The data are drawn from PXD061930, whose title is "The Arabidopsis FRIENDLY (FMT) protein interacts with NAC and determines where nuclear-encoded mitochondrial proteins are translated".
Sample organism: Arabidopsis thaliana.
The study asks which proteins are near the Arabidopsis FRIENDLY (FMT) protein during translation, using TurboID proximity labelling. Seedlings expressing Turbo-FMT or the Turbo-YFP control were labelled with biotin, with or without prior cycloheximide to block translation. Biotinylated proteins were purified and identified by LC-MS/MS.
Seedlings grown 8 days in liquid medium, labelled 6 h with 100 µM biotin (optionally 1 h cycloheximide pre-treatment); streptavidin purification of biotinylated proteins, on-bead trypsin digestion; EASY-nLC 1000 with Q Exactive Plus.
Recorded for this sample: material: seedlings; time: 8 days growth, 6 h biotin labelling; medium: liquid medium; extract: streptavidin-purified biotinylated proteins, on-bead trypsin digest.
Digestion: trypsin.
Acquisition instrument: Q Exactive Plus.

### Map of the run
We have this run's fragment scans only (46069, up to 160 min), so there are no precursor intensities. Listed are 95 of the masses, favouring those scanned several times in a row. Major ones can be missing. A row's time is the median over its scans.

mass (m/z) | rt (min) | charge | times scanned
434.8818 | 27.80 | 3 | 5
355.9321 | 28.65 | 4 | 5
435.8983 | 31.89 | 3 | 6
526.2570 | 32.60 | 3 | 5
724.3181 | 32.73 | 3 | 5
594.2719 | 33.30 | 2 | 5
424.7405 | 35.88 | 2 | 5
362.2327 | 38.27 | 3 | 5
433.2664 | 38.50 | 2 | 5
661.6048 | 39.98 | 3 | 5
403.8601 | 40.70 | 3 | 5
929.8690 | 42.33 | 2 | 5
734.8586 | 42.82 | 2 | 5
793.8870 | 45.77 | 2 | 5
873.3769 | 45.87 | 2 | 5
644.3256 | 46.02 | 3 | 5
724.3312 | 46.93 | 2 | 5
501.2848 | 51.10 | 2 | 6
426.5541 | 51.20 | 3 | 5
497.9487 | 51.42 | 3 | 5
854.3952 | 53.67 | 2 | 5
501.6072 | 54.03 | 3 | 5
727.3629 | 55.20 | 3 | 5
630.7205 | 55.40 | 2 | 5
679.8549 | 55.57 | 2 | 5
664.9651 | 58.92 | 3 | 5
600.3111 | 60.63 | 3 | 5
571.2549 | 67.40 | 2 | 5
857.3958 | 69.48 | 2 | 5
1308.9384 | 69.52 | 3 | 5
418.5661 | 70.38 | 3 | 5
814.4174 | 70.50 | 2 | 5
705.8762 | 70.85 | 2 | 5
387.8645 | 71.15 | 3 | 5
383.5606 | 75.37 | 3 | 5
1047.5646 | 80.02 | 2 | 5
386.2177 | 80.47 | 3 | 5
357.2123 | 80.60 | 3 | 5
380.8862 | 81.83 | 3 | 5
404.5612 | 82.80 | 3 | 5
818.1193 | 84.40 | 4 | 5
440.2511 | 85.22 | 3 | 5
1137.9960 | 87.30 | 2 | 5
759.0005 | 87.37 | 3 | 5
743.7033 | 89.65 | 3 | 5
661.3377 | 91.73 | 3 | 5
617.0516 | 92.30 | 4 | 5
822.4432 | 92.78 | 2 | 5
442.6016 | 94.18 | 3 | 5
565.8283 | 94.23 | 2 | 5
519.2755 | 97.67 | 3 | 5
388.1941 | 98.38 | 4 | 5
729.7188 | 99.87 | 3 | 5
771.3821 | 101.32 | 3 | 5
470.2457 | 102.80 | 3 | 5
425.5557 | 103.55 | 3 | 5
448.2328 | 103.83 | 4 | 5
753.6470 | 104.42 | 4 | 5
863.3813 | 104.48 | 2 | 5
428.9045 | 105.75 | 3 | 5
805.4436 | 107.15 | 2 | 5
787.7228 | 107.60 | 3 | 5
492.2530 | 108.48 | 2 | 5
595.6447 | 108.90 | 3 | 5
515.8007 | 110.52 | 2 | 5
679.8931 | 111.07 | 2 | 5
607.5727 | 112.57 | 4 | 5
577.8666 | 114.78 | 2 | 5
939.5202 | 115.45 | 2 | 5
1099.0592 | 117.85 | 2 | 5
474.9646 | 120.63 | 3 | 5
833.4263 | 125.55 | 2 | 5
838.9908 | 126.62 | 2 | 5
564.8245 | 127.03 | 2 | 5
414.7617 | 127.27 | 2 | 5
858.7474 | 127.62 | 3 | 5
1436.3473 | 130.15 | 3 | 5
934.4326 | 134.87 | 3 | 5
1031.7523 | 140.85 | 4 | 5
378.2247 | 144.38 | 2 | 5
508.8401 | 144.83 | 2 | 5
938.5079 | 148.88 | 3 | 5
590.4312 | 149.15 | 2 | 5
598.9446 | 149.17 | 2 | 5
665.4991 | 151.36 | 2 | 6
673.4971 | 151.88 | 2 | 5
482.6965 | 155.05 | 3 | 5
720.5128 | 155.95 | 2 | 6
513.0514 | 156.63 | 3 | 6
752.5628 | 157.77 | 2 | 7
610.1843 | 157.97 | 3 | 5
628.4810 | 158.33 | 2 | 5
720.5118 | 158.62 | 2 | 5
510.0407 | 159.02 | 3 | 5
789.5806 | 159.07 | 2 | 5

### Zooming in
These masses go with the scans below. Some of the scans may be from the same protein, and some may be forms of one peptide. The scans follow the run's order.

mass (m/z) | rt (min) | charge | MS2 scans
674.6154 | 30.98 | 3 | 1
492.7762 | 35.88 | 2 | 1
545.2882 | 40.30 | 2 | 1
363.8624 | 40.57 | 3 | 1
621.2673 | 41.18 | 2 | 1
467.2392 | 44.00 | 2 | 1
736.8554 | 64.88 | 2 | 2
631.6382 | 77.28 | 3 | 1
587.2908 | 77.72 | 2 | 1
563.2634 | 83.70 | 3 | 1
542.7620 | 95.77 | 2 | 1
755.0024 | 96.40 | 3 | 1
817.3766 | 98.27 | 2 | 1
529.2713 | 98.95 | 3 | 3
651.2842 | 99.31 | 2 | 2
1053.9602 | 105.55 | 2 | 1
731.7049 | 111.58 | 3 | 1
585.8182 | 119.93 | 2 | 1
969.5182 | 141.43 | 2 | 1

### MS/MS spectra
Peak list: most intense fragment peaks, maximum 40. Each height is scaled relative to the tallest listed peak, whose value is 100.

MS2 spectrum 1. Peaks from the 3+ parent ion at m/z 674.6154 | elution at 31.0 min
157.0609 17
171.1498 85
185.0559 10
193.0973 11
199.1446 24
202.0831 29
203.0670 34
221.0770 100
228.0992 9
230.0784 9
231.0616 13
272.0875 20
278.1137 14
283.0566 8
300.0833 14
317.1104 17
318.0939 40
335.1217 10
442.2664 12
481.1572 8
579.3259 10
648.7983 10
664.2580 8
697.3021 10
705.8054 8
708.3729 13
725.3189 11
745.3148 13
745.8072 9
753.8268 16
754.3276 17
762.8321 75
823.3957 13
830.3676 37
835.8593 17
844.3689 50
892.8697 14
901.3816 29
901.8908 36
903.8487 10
Peptide: VVKDHEDKDNDDGGYNSD
Confidence in the match: 0.99
Protein: Thioredoxin superfamily protein (At5g14240, Q9LYA5)
Matched peaks:
157.0609 17 ?
171.1498 85 a(2)
185.0559 10 ?
193.0973 11 ?
199.1446 24 b(2)
202.0831 29 internal-NS
203.0670 34 y(2)-18
221.0770 100 y(2)
228.0992 9 ?
230.0784 9 internal-DN
231.0616 13 internal-DD
272.0875 20 ?
278.1137 14 internal-YN
283.0566 8 ?
300.0833 14 ?
317.1104 17 y(3)-18
318.0939 40 y(3)-17
335.1217 10 y(3)
442.2664 12 b(4)
481.1572 8 y(4)-17
579.3259 10 b(5)
648.7983 10 ?
664.2580 8 ?
697.3021 10 b(12)-17(2+)
705.8054 8 b(12)(2+)
708.3729 13 b(6)
725.3189 11 b(13)-18(2+)
745.3148 13 ?
745.8072 9 ?
753.8268 16 b(14)-18(2+)
754.3276 17 b(14)-18(2+) 13C
762.8321 75 b(14)(2+)
823.3957 13 b(7)
830.3676 37 ?
835.8593 17 b(15)-17(2+)
844.3689 50 b(15)(2+)
892.8697 14 b(16)-17(2+)
901.3816 29 b(16)(2+)
901.8908 36 b(16)(2+) 13C
903.8487 10 ?

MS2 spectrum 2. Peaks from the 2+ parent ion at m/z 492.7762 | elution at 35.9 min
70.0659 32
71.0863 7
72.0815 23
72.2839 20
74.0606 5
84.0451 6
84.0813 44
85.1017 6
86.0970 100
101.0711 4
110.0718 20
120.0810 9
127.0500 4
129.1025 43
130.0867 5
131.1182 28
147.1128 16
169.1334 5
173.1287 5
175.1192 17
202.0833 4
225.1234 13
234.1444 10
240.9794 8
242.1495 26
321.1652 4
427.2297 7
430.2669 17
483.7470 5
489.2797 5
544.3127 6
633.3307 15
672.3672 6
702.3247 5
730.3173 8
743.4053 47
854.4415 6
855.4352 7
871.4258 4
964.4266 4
Peptide: LQAQNPVSK
Confidence in the match: 0.99
Protein: hypothetical protein (AT9943_LOCUS2172, A0A7G2DVX9)
Matched peaks:
70.0659 32 immonium P
71.0863 7 ?
72.0815 23 immonium V
72.2839 20 ?
74.0606 5 ?
84.0451 6 immonium Q-17
84.0813 44 immonium K-17
85.1017 6 ?
86.0970 100 immonium L/I
101.0711 4 immonium Q
110.0718 20 ?
120.0810 9 ?
127.0500 4 ?
129.1025 43 y(1)-18
130.0867 5 y(1)-17
131.1182 28 ?
147.1128 16 y(1)
169.1334 5 ?
173.1287 5 ?
175.1192 17 ?
202.0833 4 ?
225.1234 13 b(2)-17
234.1444 10 y(2)
240.9794 8 ?
242.1495 26 b(2)
321.1652 4 ?
427.2297 7 y(8)-18(2+)
430.2669 17 y(4)
483.7470 5 ?
489.2797 5 ?
544.3127 6 y(5)
633.3307 15 ?
672.3672 6 y(6)
702.3247 5 ?
730.3173 8 ?
743.4053 47 y(7)
854.4415 6 y(8)-17
855.4352 7 ?
871.4258 4 ?
964.4266 4 ?

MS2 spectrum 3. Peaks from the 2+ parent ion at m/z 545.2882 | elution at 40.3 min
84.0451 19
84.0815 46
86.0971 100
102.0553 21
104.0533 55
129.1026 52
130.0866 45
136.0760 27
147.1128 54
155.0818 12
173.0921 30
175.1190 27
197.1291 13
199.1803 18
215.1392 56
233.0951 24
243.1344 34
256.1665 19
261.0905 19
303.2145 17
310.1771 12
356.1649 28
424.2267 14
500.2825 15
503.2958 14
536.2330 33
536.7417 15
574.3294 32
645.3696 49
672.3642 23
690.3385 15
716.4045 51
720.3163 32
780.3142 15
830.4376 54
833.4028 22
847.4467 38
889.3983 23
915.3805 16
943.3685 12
Peptide: ELMAAAAEKR
Confidence in the match: 0.99
Protein: hypothetical protein (AT9943_LOCUS3133, A0A7G2E0N8)
Matched peaks:
84.0451 19 immonium E-18
84.0815 46 immonium K-17
86.0971 100 immonium L/I
102.0553 21 a(1)
104.0533 55 immonium M
129.1026 52 ?
130.0866 45 ?
136.0760 27 ?
147.1128 54 ?
155.0818 12 ?
173.0921 30 ?
175.1190 27 y(1)
197.1291 13 ?
199.1803 18 ?
215.1392 56 a(2)
233.0951 24 ?
243.1344 34 b(2)
256.1665 19 ?
261.0905 19 ?
303.2145 17 y(2)
310.1771 12 ?
356.1649 28 b(3)-18
424.2267 14 y(8)(2+)
500.2825 15 ?
503.2958 14 y(4)
536.2330 33 ?
536.7417 15 ?
574.3294 32 y(5)
645.3696 49 y(6)
672.3642 23 ?
690.3385 15 ?
716.4045 51 y(7)
720.3163 32 ?
780.3142 15 ?
830.4376 54 ?
833.4028 22 ?
847.4467 38 y(8)
889.3983 23 ?
915.3805 16 ?
943.3685 12 ?

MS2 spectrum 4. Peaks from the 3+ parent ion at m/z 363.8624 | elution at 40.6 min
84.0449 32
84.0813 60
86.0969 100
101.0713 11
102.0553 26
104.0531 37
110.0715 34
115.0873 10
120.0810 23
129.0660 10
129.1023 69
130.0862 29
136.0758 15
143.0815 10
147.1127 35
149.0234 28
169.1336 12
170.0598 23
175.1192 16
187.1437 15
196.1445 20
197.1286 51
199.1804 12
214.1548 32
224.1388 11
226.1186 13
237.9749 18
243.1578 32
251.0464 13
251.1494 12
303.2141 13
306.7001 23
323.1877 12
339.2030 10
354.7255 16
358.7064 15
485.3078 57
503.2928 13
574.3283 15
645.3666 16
The same neutral mass as scan 3, at another charge and at about the same time. Recurring here: scan 3's y(1), y(2), y(4), y(5) and y(6).
Peptide: ELMAAAAEKR
Confidence in the match: 0.99
Protein: hypothetical protein (AT9943_LOCUS3133, A0A7G2E0N8)
Matched peaks:
84.0449 32 immonium E-18
84.0813 60 immonium K-17
86.0969 100 immonium L/I
101.0713 11 ?
102.0553 26 a(1)
104.0531 37 immonium M
110.0715 34 ?
115.0873 10 ?
120.0810 23 ?
129.0660 10 ?
129.1023 69 ?
130.0862 29 ?
136.0758 15 ?
143.0815 10 ?
147.1127 35 ?
149.0234 28 ?
169.1336 12 ?
170.0598 23 ?
175.1192 16 y(1)
187.1437 15 ?
196.1445 20 ?
197.1286 51 ?
199.1804 12 ?
214.1548 32 ?
224.1388 11 ?
226.1186 13 ?
237.9749 18 ?
243.1578 32 ?
251.0464 13 ?
251.1494 12 ?
303.2141 13 y(2)
306.7001 23 ?
323.1877 12 y(6)(2+)
339.2030 10 ?
354.7255 16 ?
358.7064 15 y(7)(2+)
485.3078 57 ?
503.2928 13 y(4)
574.3283 15 y(5)
645.3666 16 y(6)

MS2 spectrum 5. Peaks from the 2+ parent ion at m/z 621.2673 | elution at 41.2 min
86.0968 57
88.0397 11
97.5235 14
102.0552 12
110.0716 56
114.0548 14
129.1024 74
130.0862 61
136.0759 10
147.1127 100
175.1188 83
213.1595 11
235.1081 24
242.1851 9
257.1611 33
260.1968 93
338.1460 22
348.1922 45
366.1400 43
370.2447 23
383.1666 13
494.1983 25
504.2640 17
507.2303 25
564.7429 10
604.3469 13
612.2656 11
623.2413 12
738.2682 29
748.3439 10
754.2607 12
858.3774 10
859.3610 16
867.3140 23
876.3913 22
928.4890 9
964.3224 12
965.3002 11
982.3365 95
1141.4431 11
Peptide: (+42.01)-ADHQEDEDLK
Confidence in the match: 0.99
Protein: hypothetical protein (AT9943_LOCUS3133, A0A7G2E0N8)
Matched peaks:
86.0968 57 immonium L/I
88.0397 11 immonium D
97.5235 14 ?
102.0552 12 immonium E
110.0716 56 immonium H
114.0548 14 b(1)
129.1024 74 y(1)-18
130.0862 61 y(1)-17
136.0759 10 ?
147.1127 100 y(1)
175.1188 83 ?
213.1595 11 ?
235.1081 24 ?
242.1851 9 y(2)-18
257.1611 33 ?
260.1968 93 y(2)
338.1460 22 a(3)
348.1922 45 ?
366.1400 43 b(3)
370.2447 23 ?
383.1666 13 ?
494.1983 25 b(4)
504.2640 17 y(4)
507.2303 25 y(8)(2+)
564.7429 10 y(9)(2+)
604.3469 13 ?
612.2656 11 parent-18(2+)
623.2413 12 b(5)
738.2682 29 b(6)
748.3439 10 ?
754.2607 12 ?
858.3774 10 y(7)-18
859.3610 16 y(7)-17
867.3140 23 b(7)
876.3913 22 y(7)
928.4890 9 ?
964.3224 12 b(8)-18
965.3002 11 ?
982.3365 95 b(8)
1141.4431 11 ?

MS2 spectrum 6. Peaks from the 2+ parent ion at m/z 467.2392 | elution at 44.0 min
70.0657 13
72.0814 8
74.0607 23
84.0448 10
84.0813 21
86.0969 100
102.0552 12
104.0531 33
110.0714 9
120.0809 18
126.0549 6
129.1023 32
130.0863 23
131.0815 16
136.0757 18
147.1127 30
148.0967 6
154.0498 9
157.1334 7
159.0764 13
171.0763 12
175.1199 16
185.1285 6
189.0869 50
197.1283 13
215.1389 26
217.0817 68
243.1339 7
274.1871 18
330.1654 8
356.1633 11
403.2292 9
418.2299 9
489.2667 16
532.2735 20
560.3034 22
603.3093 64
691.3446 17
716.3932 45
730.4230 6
Relative to scan 3, the neutral mass is about 156.10 Da lighter. The peaks in common include scan 3's b(2). Shifted by that mass: that scan's y(2) to 147.1127 (y(1) here), y(5) to 418.2299 (y(4) here), y(6) to 489.2667 (y(5) here), y(7) to 560.3034 (y(6) here), y(8) to 691.3446 (y(7) here).
Peptide: ELMAAAAEK
Confidence in the match: 0.99
Protein: hypothetical protein (AT9943_LOCUS3133, A0A7G2E0N8)
Matched peaks:
70.0657 13 ?
72.0814 8 ?
74.0607 23 ?
84.0448 10 immonium E-18
84.0813 21 immonium K-17
86.0969 100 immonium L/I
102.0552 12 a(1)
104.0531 33 immonium M
110.0714 9 ?
120.0809 18 ?
126.0549 6 ?
129.1023 32 y(1)-18
130.0863 23 y(1)-17
131.0815 16 ?
136.0757 18 ?
147.1127 30 y(1)
148.0967 6 ?
154.0498 9 ?
157.1334 7 ?
159.0764 13 ?
171.0763 12 ?
175.1199 16 ?
185.1285 6 ?
189.0869 50 ?
197.1283 13 ?
215.1389 26 a(2)
217.0817 68 ?
243.1339 7 b(2)
274.1871 18 ?
330.1654 8 y(3)-17
356.1633 11 b(3)-18
403.2292 9 ?
418.2299 9 y(4)
489.2667 16 y(5)
532.2735 20 ?
560.3034 22 y(6)
603.3093 64 ?
691.3446 17 y(7)
716.3932 45 ?
730.4230 6 ?

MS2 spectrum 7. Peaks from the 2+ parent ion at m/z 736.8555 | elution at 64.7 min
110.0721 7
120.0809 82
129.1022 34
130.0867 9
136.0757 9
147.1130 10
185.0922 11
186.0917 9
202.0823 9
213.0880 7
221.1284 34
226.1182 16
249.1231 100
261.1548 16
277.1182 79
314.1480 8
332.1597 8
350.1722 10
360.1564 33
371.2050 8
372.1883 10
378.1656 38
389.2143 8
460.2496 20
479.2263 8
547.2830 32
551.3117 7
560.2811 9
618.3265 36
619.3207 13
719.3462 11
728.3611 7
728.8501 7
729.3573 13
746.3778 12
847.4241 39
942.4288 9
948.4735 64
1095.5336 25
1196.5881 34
Peptide: FETFTTQASAQNK
Confidence in the match: 0.99
Protein: hypothetical protein (AT9943_LOCUS3133, A0A7G2E0N8)
Matched peaks:
110.0721 7 ?
120.0809 82 immonium F
129.1022 34 y(1)-18
130.0867 9 y(1)-17
136.0757 9 ?
147.1130 10 y(1)
185.0922 11 ?
186.0917 9 ?
202.0823 9 ?
213.0880 7 ?
221.1284 34 ?
226.1182 16 ?
249.1231 100 a(2)
261.1548 16 y(2)
277.1182 79 b(2)
314.1480 8 internal-AQN
332.1597 8 ?
350.1722 10 a(3)
360.1564 33 b(3)-18
371.2050 8 y(3)-18
372.1883 10 y(3)-17
378.1656 38 b(3)
389.2143 8 y(3)
460.2496 20 y(4)
479.2263 8 ?
547.2830 32 y(5)
551.3117 7 ?
560.2811 9 ?
618.3265 36 ?
619.3207 13 ?
719.3462 11 ?
728.3611 7 y(7)-18
728.8501 7 ?
729.3573 13 y(7)-17
746.3778 12 y(7)
847.4241 39 y(8)
942.4288 9 ?
948.4735 64 y(9)
1095.5336 25 y(10)
1196.5881 34 y(11)

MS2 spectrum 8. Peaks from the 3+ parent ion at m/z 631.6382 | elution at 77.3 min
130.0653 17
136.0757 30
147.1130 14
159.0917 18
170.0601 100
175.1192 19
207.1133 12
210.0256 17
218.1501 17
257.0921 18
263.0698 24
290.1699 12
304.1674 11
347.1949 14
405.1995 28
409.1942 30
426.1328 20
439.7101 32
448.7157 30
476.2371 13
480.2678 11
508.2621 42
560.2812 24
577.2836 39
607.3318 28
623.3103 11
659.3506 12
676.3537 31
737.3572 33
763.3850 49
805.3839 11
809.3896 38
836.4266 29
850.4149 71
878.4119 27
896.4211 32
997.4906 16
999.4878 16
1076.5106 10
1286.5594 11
Peptide: DRHVVSDSFSSVTEEAK
Confidence in the match: 0.99
Protein: hypothetical protein (AT9943_LOCUS3133, A0A7G2E0N8)
Matched peaks:
130.0653 17 ?
136.0757 30 ?
147.1130 14 y(1)
159.0917 18 ?
170.0601 100 ?
175.1192 19 ?
207.1133 12 ?
210.0256 17 ?
218.1501 17 y(2)
257.0921 18 ?
263.0698 24 ?
290.1699 12 ?
304.1674 11 b(5)(2+)
347.1949 14 y(3)
405.1995 28 b(7)(2+)
409.1942 30 b(3)
426.1328 20 ?
439.7101 32 b(8)-18(2+)
448.7157 30 b(8)(2+)
476.2371 13 y(4)
480.2678 11 a(4)
508.2621 42 b(4)
560.2812 24 ?
577.2836 39 y(5)
607.3318 28 b(5)
623.3103 11 ?
659.3506 12 ?
676.3537 31 y(6)
737.3572 33 ?
763.3850 49 y(7)
805.3839 11 ?
809.3896 38 b(7)
836.4266 29 ?
850.4149 71 y(8)
878.4119 27 b(8)-18
896.4211 32 b(8)
997.4906 16 y(9)
999.4878 16 ?
1076.5106 10 ?
1286.5594 11 ?

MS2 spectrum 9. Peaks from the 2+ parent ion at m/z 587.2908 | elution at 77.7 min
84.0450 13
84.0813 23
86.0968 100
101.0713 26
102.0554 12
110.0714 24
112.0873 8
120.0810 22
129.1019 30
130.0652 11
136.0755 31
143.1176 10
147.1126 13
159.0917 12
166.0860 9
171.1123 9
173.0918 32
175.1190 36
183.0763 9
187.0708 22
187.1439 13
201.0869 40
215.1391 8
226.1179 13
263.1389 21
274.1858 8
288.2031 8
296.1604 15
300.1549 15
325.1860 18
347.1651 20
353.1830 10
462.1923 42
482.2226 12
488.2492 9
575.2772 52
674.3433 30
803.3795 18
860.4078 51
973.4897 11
Peptide: EALGEVLN(+0.98)GDR
Confidence in the match: 0.99
Protein: Transmembrane 9 superfamily member 3 (TMN3, Q9ZPS7) (or a close relative)
Matched peaks:
84.0450 13 immonium E-18
84.0813 23 ?
86.0968 100 immonium L/I
101.0713 26 ?
102.0554 12 a(1)
110.0714 24 ?
112.0873 8 immonium R-17
120.0810 22 ?
129.1019 30 ?
130.0652 11 ?
136.0755 31 ?
143.1176 10 internal-LG-28
147.1126 13 ?
159.0917 12 ?
166.0860 9 ?
171.1123 9 internal-LG
173.0918 32 a(2)
175.1190 36 y(1)
183.0763 9 b(2)-18
187.0708 22 internal-GE
187.1439 13 ?
201.0869 40 b(2)
215.1391 8 ?
226.1179 13 ?
263.1389 21 ?
274.1858 8 ?
288.2031 8 ?
296.1604 15 b(3)-18
300.1549 15 internal-LGE
325.1860 18 ?
347.1651 20 y(3)
353.1830 10 b(4)-18
462.1923 42 y(4)
482.2226 12 b(5)-18
488.2492 9 ?
575.2772 52 y(5)
674.3433 30 y(6)
803.3795 18 y(7)
860.4078 51 y(8)
973.4897 11 y(9)

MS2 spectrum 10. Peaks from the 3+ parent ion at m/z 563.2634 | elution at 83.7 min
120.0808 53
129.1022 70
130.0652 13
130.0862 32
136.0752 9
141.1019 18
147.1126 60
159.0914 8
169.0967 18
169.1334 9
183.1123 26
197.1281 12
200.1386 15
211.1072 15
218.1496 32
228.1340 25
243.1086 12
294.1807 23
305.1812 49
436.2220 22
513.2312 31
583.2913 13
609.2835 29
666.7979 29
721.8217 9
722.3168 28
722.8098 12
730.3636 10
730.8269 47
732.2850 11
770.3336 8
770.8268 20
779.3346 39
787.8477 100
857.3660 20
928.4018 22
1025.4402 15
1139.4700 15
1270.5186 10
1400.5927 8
Peptide: INQDTDRDFFMSAK
Confidence in the match: 0.99
Protein: ATP-dependent Clp protease proteolytic subunit 5, chloroplastic (CLPP5, Q9S834)
Matched peaks:
120.0808 53 immonium F
129.1022 70 y(1)-18
130.0652 13 ?
130.0862 32 y(1)-17
136.0752 9 ?
141.1019 18 ?
147.1126 60 y(1)
159.0914 8 ?
169.0967 18 ?
169.1334 9 ?
183.1123 26 ?
197.1281 12 ?
200.1386 15 a(2)
211.1072 15 b(2)-17
218.1496 32 y(2)
228.1340 25 b(2)
243.1086 12 internal-NQ
294.1807 23 ?
305.1812 49 y(3)
436.2220 22 y(4)
513.2312 31 ?
583.2913 13 y(5)
609.2835 29 y(10)(2+)
666.7979 29 y(11)(2+)
721.8217 9 y(12)-18(2+)
722.3168 28 y(12)-17(2+)
722.8098 12 ?
730.3636 10 y(6)
730.8269 47 y(12)(2+)
732.2850 11 ?
770.3336 8 ?
770.8268 20 ?
779.3346 39 y(13)-17(2+)
787.8477 100 y(13)(2+)
857.3660 20 ?
928.4018 22 ?
1025.4402 15 ?
1139.4700 15 ?
1270.5186 10 ?
1400.5927 8 ?

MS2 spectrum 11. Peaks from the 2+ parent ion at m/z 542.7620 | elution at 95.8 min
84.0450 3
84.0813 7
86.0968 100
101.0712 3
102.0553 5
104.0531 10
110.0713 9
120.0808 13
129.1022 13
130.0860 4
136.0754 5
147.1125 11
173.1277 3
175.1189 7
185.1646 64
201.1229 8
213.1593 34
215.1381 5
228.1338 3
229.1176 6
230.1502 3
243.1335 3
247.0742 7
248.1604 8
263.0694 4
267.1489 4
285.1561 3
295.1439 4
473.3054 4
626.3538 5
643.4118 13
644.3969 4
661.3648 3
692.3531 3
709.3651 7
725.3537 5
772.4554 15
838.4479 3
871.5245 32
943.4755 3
Peptide: MDLGGGM(+15.99)FLK
Confidence in the match: 0.85
Could also be: M(+15.99)DLGGGMFLK [0.05]
Protein: hypothetical protein (AT9943_LOCUS3133, A0A7G2E0N8)
Matched peaks for the first candidate:
84.0450 3 ?
84.0813 7 immonium K-17
86.0968 100 immonium L/I
101.0712 3 ?
102.0553 5 ?
104.0531 10 immonium M
110.0713 9 ?
120.0808 13 immonium F
129.1022 13 y(1)-18
130.0860 4 y(1)-17
136.0754 5 ?
147.1125 11 y(1)
173.1277 3 ?
175.1189 7 ?
185.1646 64 ?
201.1229 8 ?
213.1593 34 ?
215.1381 5 ?
228.1338 3 internal-LGG
229.1176 6 ?
230.1502 3 ?
243.1335 3 ?
247.0742 7 b(2)
248.1604 8 ?
263.0694 4 ?
267.1489 4 ?
285.1561 3 internal-LGGG
295.1439 4 ?
473.3054 4 ?
626.3538 5 ?
643.4118 13 ?
644.3969 4 ?
661.3648 3 y(7)-64
692.3531 3 ?
709.3651 7 ?
725.3537 5 y(7)
772.4554 15 ?
838.4479 3 y(8)
871.5245 32 ?
943.4755 3 ?

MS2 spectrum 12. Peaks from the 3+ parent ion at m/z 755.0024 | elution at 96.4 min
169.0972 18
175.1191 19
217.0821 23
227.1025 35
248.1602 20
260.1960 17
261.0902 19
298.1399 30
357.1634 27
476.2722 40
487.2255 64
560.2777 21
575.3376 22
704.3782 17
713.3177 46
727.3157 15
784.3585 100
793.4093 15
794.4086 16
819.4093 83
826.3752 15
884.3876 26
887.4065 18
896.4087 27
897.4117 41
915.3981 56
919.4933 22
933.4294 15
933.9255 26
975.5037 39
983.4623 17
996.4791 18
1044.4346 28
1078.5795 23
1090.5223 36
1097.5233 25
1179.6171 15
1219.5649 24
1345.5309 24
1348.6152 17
Peptide: RSENPEAMEEDGVDEVSEIK
Confidence in the match: 0.99
Protein: Cell division control protein 48 homolog A (CDC48A, P54609)
Matched peaks:
169.0972 18 ?
175.1191 19 ?
217.0821 23 internal-SE
227.1025 35 internal-PE
248.1602 20 ?
260.1960 17 y(2)
261.0902 19 internal-ME
298.1399 30 internal-PEA
357.1634 27 b(6)(2+)
476.2722 40 y(4)
487.2255 64 b(4)
560.2777 21 ?
575.3376 22 y(5)
704.3782 17 y(6)
713.3177 46 b(6)
727.3157 15 ?
784.3585 100 b(7)
793.4093 15 ?
794.4086 16 ?
819.4093 83 y(7)
826.3752 15 ?
884.3876 26 ?
887.4065 18 a(8)
896.4087 27 ?
897.4117 41 ?
915.3981 56 b(8)
919.4933 22 ?
933.4294 15 ?
933.9255 26 ?
975.5037 39 y(9)
983.4623 17 ?
996.4791 18 ?
1044.4346 28 b(9)
1078.5795 23 ?
1090.5223 36 y(10)
1097.5233 25 ?
1179.6171 15 ?
1219.5649 24 y(11)
1345.5309 24 b(12)
1348.6152 17 y(12)

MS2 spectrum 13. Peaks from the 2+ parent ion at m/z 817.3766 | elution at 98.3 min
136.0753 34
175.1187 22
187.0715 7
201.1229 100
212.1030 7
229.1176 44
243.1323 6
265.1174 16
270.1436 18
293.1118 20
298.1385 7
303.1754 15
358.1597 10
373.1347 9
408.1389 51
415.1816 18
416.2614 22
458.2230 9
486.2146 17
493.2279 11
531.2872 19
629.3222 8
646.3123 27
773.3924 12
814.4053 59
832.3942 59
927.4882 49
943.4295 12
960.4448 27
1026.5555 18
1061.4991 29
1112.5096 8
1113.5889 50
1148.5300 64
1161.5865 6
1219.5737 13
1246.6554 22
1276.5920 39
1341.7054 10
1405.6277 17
Peptide: DIEGASTQWDDIQR
Confidence in the match: 0.99
Protein: Thioredoxin superfamily protein (At5g14240, Q9LYA5)
Matched peaks:
136.0753 34 ?
175.1187 22 y(1)
187.0715 7 internal-EG
201.1229 100 a(2)
212.1030 7 ?
229.1176 44 b(2)
243.1323 6 internal-IE
265.1174 16 ?
270.1436 18 ?
293.1118 20 ?
298.1385 7 ?
303.1754 15 y(2)
358.1597 10 b(3)
373.1347 9 ?
408.1389 51 ?
415.1816 18 b(4)
416.2614 22 y(3)
458.2230 9 a(5)
486.2146 17 b(5)
493.2279 11 ?
531.2872 19 y(4)
629.3222 8 ?
646.3123 27 y(5)
773.3924 12 ?
814.4053 59 ?
832.3942 59 y(6)
927.4882 49 ?
943.4295 12 y(7)-17
960.4448 27 y(7)
1026.5555 18 ?
1061.4991 29 y(8)
1112.5096 8 ?
1113.5889 50 ?
1148.5300 64 y(9)
1161.5865 6 ?
1219.5737 13 y(10)
1246.6554 22 ?
1276.5920 39 y(11)
1341.7054 10 ?
1405.6277 17 y(12)
Apparently also in the isolation window: YEDISVLGQRPVEE (2+), giving 293.1118 b(2) | 408.1389 b(3) | 629.3222 y(5) | 814.4053 y(7) | 927.4882 y(8) | 1026.5555 y(9) | 1113.5889 y(10) | 1161.5865 b(10) | 1341.7054 y(12)

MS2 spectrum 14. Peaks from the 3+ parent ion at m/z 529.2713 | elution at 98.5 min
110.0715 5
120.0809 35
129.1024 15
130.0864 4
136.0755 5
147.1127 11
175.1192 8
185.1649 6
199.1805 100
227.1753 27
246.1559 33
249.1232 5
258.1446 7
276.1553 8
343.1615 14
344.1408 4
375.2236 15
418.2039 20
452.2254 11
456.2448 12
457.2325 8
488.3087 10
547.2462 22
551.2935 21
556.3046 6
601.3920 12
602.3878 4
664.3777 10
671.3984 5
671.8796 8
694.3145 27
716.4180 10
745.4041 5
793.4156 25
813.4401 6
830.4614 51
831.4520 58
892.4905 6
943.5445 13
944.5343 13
Peptide: SVHGAVIEVFEGDAR
Confidence in the match: 0.99
Protein: UspA domain-containing protein (C24_LOCUS11137, A0A5S9X7V0)
Matched peaks:
110.0715 5 immonium H
120.0809 35 immonium F
129.1024 15 ?
130.0864 4 ?
136.0755 5 ?
147.1127 11 ?
175.1192 8 y(1)
185.1649 6 ?
199.1805 100 ?
227.1753 27 ?
246.1559 33 y(2)
249.1232 5 ?
258.1446 7 ?
276.1553 8 ?
343.1615 14 ?
344.1408 4 ?
375.2236 15 ?
418.2039 20 y(4)
452.2254 11 b(5)
456.2448 12 ?
457.2325 8 ?
488.3087 10 ?
547.2462 22 y(5)
551.2935 21 b(6)
556.3046 6 ?
601.3920 12 ?
602.3878 4 ?
664.3777 10 b(7)
671.3984 5 ?
671.8796 8 ?
694.3145 27 y(6)
716.4180 10 ?
745.4041 5 ?
793.4156 25 b(8)
813.4401 6 ?
830.4614 51 ?
831.4520 58 ?
892.4905 6 b(9)
943.5445 13 ?
944.5343 13 ?
Apparently also in the isolation window: LLNDLLVEK (2+), giving 147.1127 y(1) | 227.1753 b(2) | 276.1553 y(2) | 375.2236 y(3) | 456.2448 b(4) | 488.3087 y(4) | 601.3920 y(5) | 716.4180 y(6) | 830.4614 y(7) | 943.5445 y(8)

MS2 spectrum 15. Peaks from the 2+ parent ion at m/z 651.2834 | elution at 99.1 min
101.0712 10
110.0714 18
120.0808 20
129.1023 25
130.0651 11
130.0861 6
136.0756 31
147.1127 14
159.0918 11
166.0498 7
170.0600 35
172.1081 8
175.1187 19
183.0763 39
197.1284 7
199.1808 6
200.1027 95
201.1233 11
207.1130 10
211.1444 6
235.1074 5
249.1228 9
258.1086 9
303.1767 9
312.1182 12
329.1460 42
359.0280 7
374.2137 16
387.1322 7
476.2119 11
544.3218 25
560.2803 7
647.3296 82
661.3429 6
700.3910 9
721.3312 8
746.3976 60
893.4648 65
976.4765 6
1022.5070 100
Peptide: unassigned

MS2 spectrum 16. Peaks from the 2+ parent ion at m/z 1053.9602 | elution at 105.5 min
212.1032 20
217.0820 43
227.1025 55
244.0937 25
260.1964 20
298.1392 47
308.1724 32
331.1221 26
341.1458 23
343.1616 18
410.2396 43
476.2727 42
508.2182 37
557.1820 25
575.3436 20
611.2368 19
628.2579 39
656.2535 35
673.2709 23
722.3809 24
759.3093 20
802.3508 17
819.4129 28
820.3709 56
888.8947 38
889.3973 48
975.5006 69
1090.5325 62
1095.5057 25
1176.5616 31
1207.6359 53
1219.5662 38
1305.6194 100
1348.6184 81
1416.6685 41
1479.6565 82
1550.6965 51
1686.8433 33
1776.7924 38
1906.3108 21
Relative to scan 12, this peptide measures about 156.08 Da lighter. Recurring here: that scan's y(2), y(4), y(5), y(7), y(9), y(10), y(11) and y(12). Moved by the same mass: scan 12's b(8) to 759.3093 (b(7) here).
Peptide: SENPEAMEEDGVDEVSEIK
Confidence in the match: 0.99
Protein: Cell division control protein 48 homolog A (CDC48A, P54609)
Matched peaks:
212.1032 20 internal-NP
217.0820 43 b(2)
227.1025 55 internal-PE
244.0937 25 internal-EN
260.1964 20 y(2)
298.1392 47 internal-PEA
308.1724 32 ?
331.1221 26 b(3)
341.1458 23 internal-ENP
343.1616 18 ?
410.2396 43 ?
476.2727 42 y(4)
508.2182 37 ?
557.1820 25 ?
575.3436 20 y(5)
611.2368 19 b(6)-17
628.2579 39 b(6)
656.2535 35 ?
673.2709 23 ?
722.3809 24 ?
759.3093 20 b(7)
802.3508 17 ?
819.4129 28 y(7)
820.3709 56 ?
888.8947 38 y(16)(2+)
889.3973 48 y(16)(2+) 13C
975.5006 69 y(9)
1090.5325 62 y(10)
1095.5057 25 ?
1176.5616 31 ?
1207.6359 53 ?
1219.5662 38 y(11)
1305.6194 100 ?
1348.6184 81 y(12)
1416.6685 41 ?
1479.6565 82 y(13)
1550.6965 51 y(14)
1686.8433 33 ?
1776.7924 38 y(16)
1906.3108 21 ?

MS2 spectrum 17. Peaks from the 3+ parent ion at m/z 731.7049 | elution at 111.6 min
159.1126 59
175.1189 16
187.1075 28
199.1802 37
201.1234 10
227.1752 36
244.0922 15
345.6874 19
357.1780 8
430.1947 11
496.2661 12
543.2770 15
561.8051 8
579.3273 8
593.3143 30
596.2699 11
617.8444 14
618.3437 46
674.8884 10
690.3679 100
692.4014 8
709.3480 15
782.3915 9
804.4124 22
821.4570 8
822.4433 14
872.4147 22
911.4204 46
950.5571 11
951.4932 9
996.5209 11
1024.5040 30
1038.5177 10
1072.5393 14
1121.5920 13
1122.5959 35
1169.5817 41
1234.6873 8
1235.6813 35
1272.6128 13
Peptide: VRPANDEELPSLYIEEYR
Confidence in the match: 0.90
Protein: F-actin-capping protein subunit alpha (AXX17_At3g05080, A0A178VIU0)
Matched peaks:
159.1126 59 ?
175.1189 16 y(1)
187.1075 28 ?
199.1802 37 ?
201.1234 10 ?
227.1752 36 ?
244.0922 15 ?
345.6874 19 ?
357.1780 8 ?
430.1947 11 ?
496.2661 12 ?
543.2770 15 ?
561.8051 8 ?
579.3273 8 ?
593.3143 30 ?
596.2699 11 y(4)
617.8444 14 ?
618.3437 46 ?
674.8884 10 ?
690.3679 100 ?
692.4014 8 ?
709.3480 15 y(5)
782.3915 9 ?
804.4124 22 ?
821.4570 8 ?
822.4433 14 ?
872.4147 22 y(6)
911.4204 46 b(8)
950.5571 11 ?
951.4932 9 ?
996.5209 11 ?
1024.5040 30 b(9)
1038.5177 10 ?
1072.5393 14 y(8)
1121.5920 13 ?
1122.5959 35 ?
1169.5817 41 y(9)
1234.6873 8 ?
1235.6813 35 ?
1272.6128 13 ?

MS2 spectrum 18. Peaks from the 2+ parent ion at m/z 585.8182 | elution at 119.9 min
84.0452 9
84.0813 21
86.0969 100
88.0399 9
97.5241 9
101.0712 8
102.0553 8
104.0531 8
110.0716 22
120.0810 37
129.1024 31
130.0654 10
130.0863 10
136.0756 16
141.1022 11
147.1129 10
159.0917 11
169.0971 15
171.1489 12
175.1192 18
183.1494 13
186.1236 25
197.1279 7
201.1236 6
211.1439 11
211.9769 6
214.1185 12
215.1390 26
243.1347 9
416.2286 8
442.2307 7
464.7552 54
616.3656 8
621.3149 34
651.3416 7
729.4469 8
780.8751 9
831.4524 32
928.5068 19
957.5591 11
Peptide: EIPPLPWYR
Confidence in the match: 0.95
Protein: Transmembrane 9 superfamily member 3 (TMN3, Q9ZPS7) (or a close relative)
Matched peaks:
84.0452 9 immonium E-18
84.0813 21 ?
86.0969 100 immonium L/I
88.0399 9 ?
97.5241 9 ?
101.0712 8 ?
102.0553 8 a(1)
104.0531 8 ?
110.0716 22 ?
120.0810 37 ?
129.1024 31 ?
130.0654 10 ?
130.0863 10 ?
136.0756 16 immonium Y
141.1022 11 ?
147.1129 10 ?
159.0917 11 immonium W
169.0971 15 ?
171.1489 12 ?
175.1192 18 y(1)
183.1494 13 internal-IP-28
186.1236 25 ?
197.1279 7 ?
201.1236 6 ?
211.1439 11 internal-IP
211.9769 6 ?
214.1185 12 ?
215.1390 26 a(2)
243.1347 9 b(2)
416.2286 8 y(6)(2+)
442.2307 7 ?
464.7552 54 y(7)(2+)
616.3656 8 ?
621.3149 34 y(4)
651.3416 7 ?
729.4469 8 ?
780.8751 9 ?
831.4524 32 y(6)
928.5068 19 y(7)
957.5591 11 ?

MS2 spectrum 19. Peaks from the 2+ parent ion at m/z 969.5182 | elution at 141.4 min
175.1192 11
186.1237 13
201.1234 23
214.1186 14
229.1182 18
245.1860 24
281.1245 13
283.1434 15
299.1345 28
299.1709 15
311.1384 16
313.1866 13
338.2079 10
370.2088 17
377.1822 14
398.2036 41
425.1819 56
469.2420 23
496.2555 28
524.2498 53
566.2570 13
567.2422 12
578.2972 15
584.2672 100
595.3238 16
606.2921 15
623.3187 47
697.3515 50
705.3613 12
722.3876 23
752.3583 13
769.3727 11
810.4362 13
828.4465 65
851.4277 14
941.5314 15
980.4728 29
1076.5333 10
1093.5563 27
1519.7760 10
Peptide: none found

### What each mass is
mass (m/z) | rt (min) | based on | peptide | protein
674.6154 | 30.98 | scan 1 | VVKDHEDKDNDDGGYNSD | Thioredoxin superfamily protein (Q9LYA5)
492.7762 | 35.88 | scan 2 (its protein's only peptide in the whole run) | LQAQNPVSK | hypothetical protein (A0A7G2DVX9) (rests on one peptide)
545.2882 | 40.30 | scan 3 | ELMAAAAEKR | hypothetical protein (A0A7G2E0N8)
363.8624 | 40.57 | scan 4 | ELMAAAAEKR | hypothetical protein (A0A7G2E0N8)
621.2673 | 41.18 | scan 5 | (+42.01)-ADHQEDEDLK | hypothetical protein (A0A7G2E0N8)
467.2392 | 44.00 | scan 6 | ELMAAAAEK | hypothetical protein (A0A7G2E0N8)
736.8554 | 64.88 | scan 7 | FETFTTQASAQNK | hypothetical protein (A0A7G2E0N8)
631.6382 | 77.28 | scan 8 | DRHVVSDSFSSVTEEAK | hypothetical protein (A0A7G2E0N8)
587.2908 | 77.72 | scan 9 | EALGEVLN(+0.98)GDR | TMN3 (or a close relative)
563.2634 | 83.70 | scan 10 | INQDTDRDFFMSAK | CLPP5
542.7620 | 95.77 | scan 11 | MDLGGGM(+15.99)FLK (site uncertain) | hypothetical protein (A0A7G2E0N8)
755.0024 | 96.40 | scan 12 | RSENPEAMEEDGVDEVSEIK | CDC48A
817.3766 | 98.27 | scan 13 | DIEGASTQWDDIQR | Thioredoxin superfamily protein (Q9LYA5)
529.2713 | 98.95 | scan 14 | SVHGAVIEVFEGDAR | UspA domain-containing protein (A0A5S9X7V0)
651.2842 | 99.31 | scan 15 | unknown | -
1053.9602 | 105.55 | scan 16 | SENPEAMEEDGVDEVSEIK | CDC48A
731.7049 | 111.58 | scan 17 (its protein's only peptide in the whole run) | VRPANDEELPSLYIEEYR | F-actin-capping protein subunit alpha (A0A178VIU0) (rests on one peptide)
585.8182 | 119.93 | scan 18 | EIPPLPWYR | TMN3 (or a close relative)
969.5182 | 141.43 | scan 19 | unknown | -

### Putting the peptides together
- Scans 1 and 13: 2 peptides of Thioredoxin superfamily protein (At5g14240, Q9LYA5). These scans cover residues 10-23 and 239-256 of its 256 residues.
- Scans 3, 4, 5, 6, 7, 8 and 11: 6 peptides of hypothetical protein (AT9943_LOCUS3133, A0A7G2E0N8). These scans cover residues 2-11, 57-66, 190-206, 265-277 and 348-357 of its 599 residues.
- Scans 9 and 18: 2 peptides of Transmembrane 9 superfamily member 3 (TMN3, Q9ZPS7). These scans cover residues 72-82 and 439-447 of its 592 residues. Each could also come from a close relative.
- Scans 12 and 16: 2 peptides of Cell division control protein 48 homolog A (CDC48A, P54609). These scans cover residues 717-736 of its 809 residues.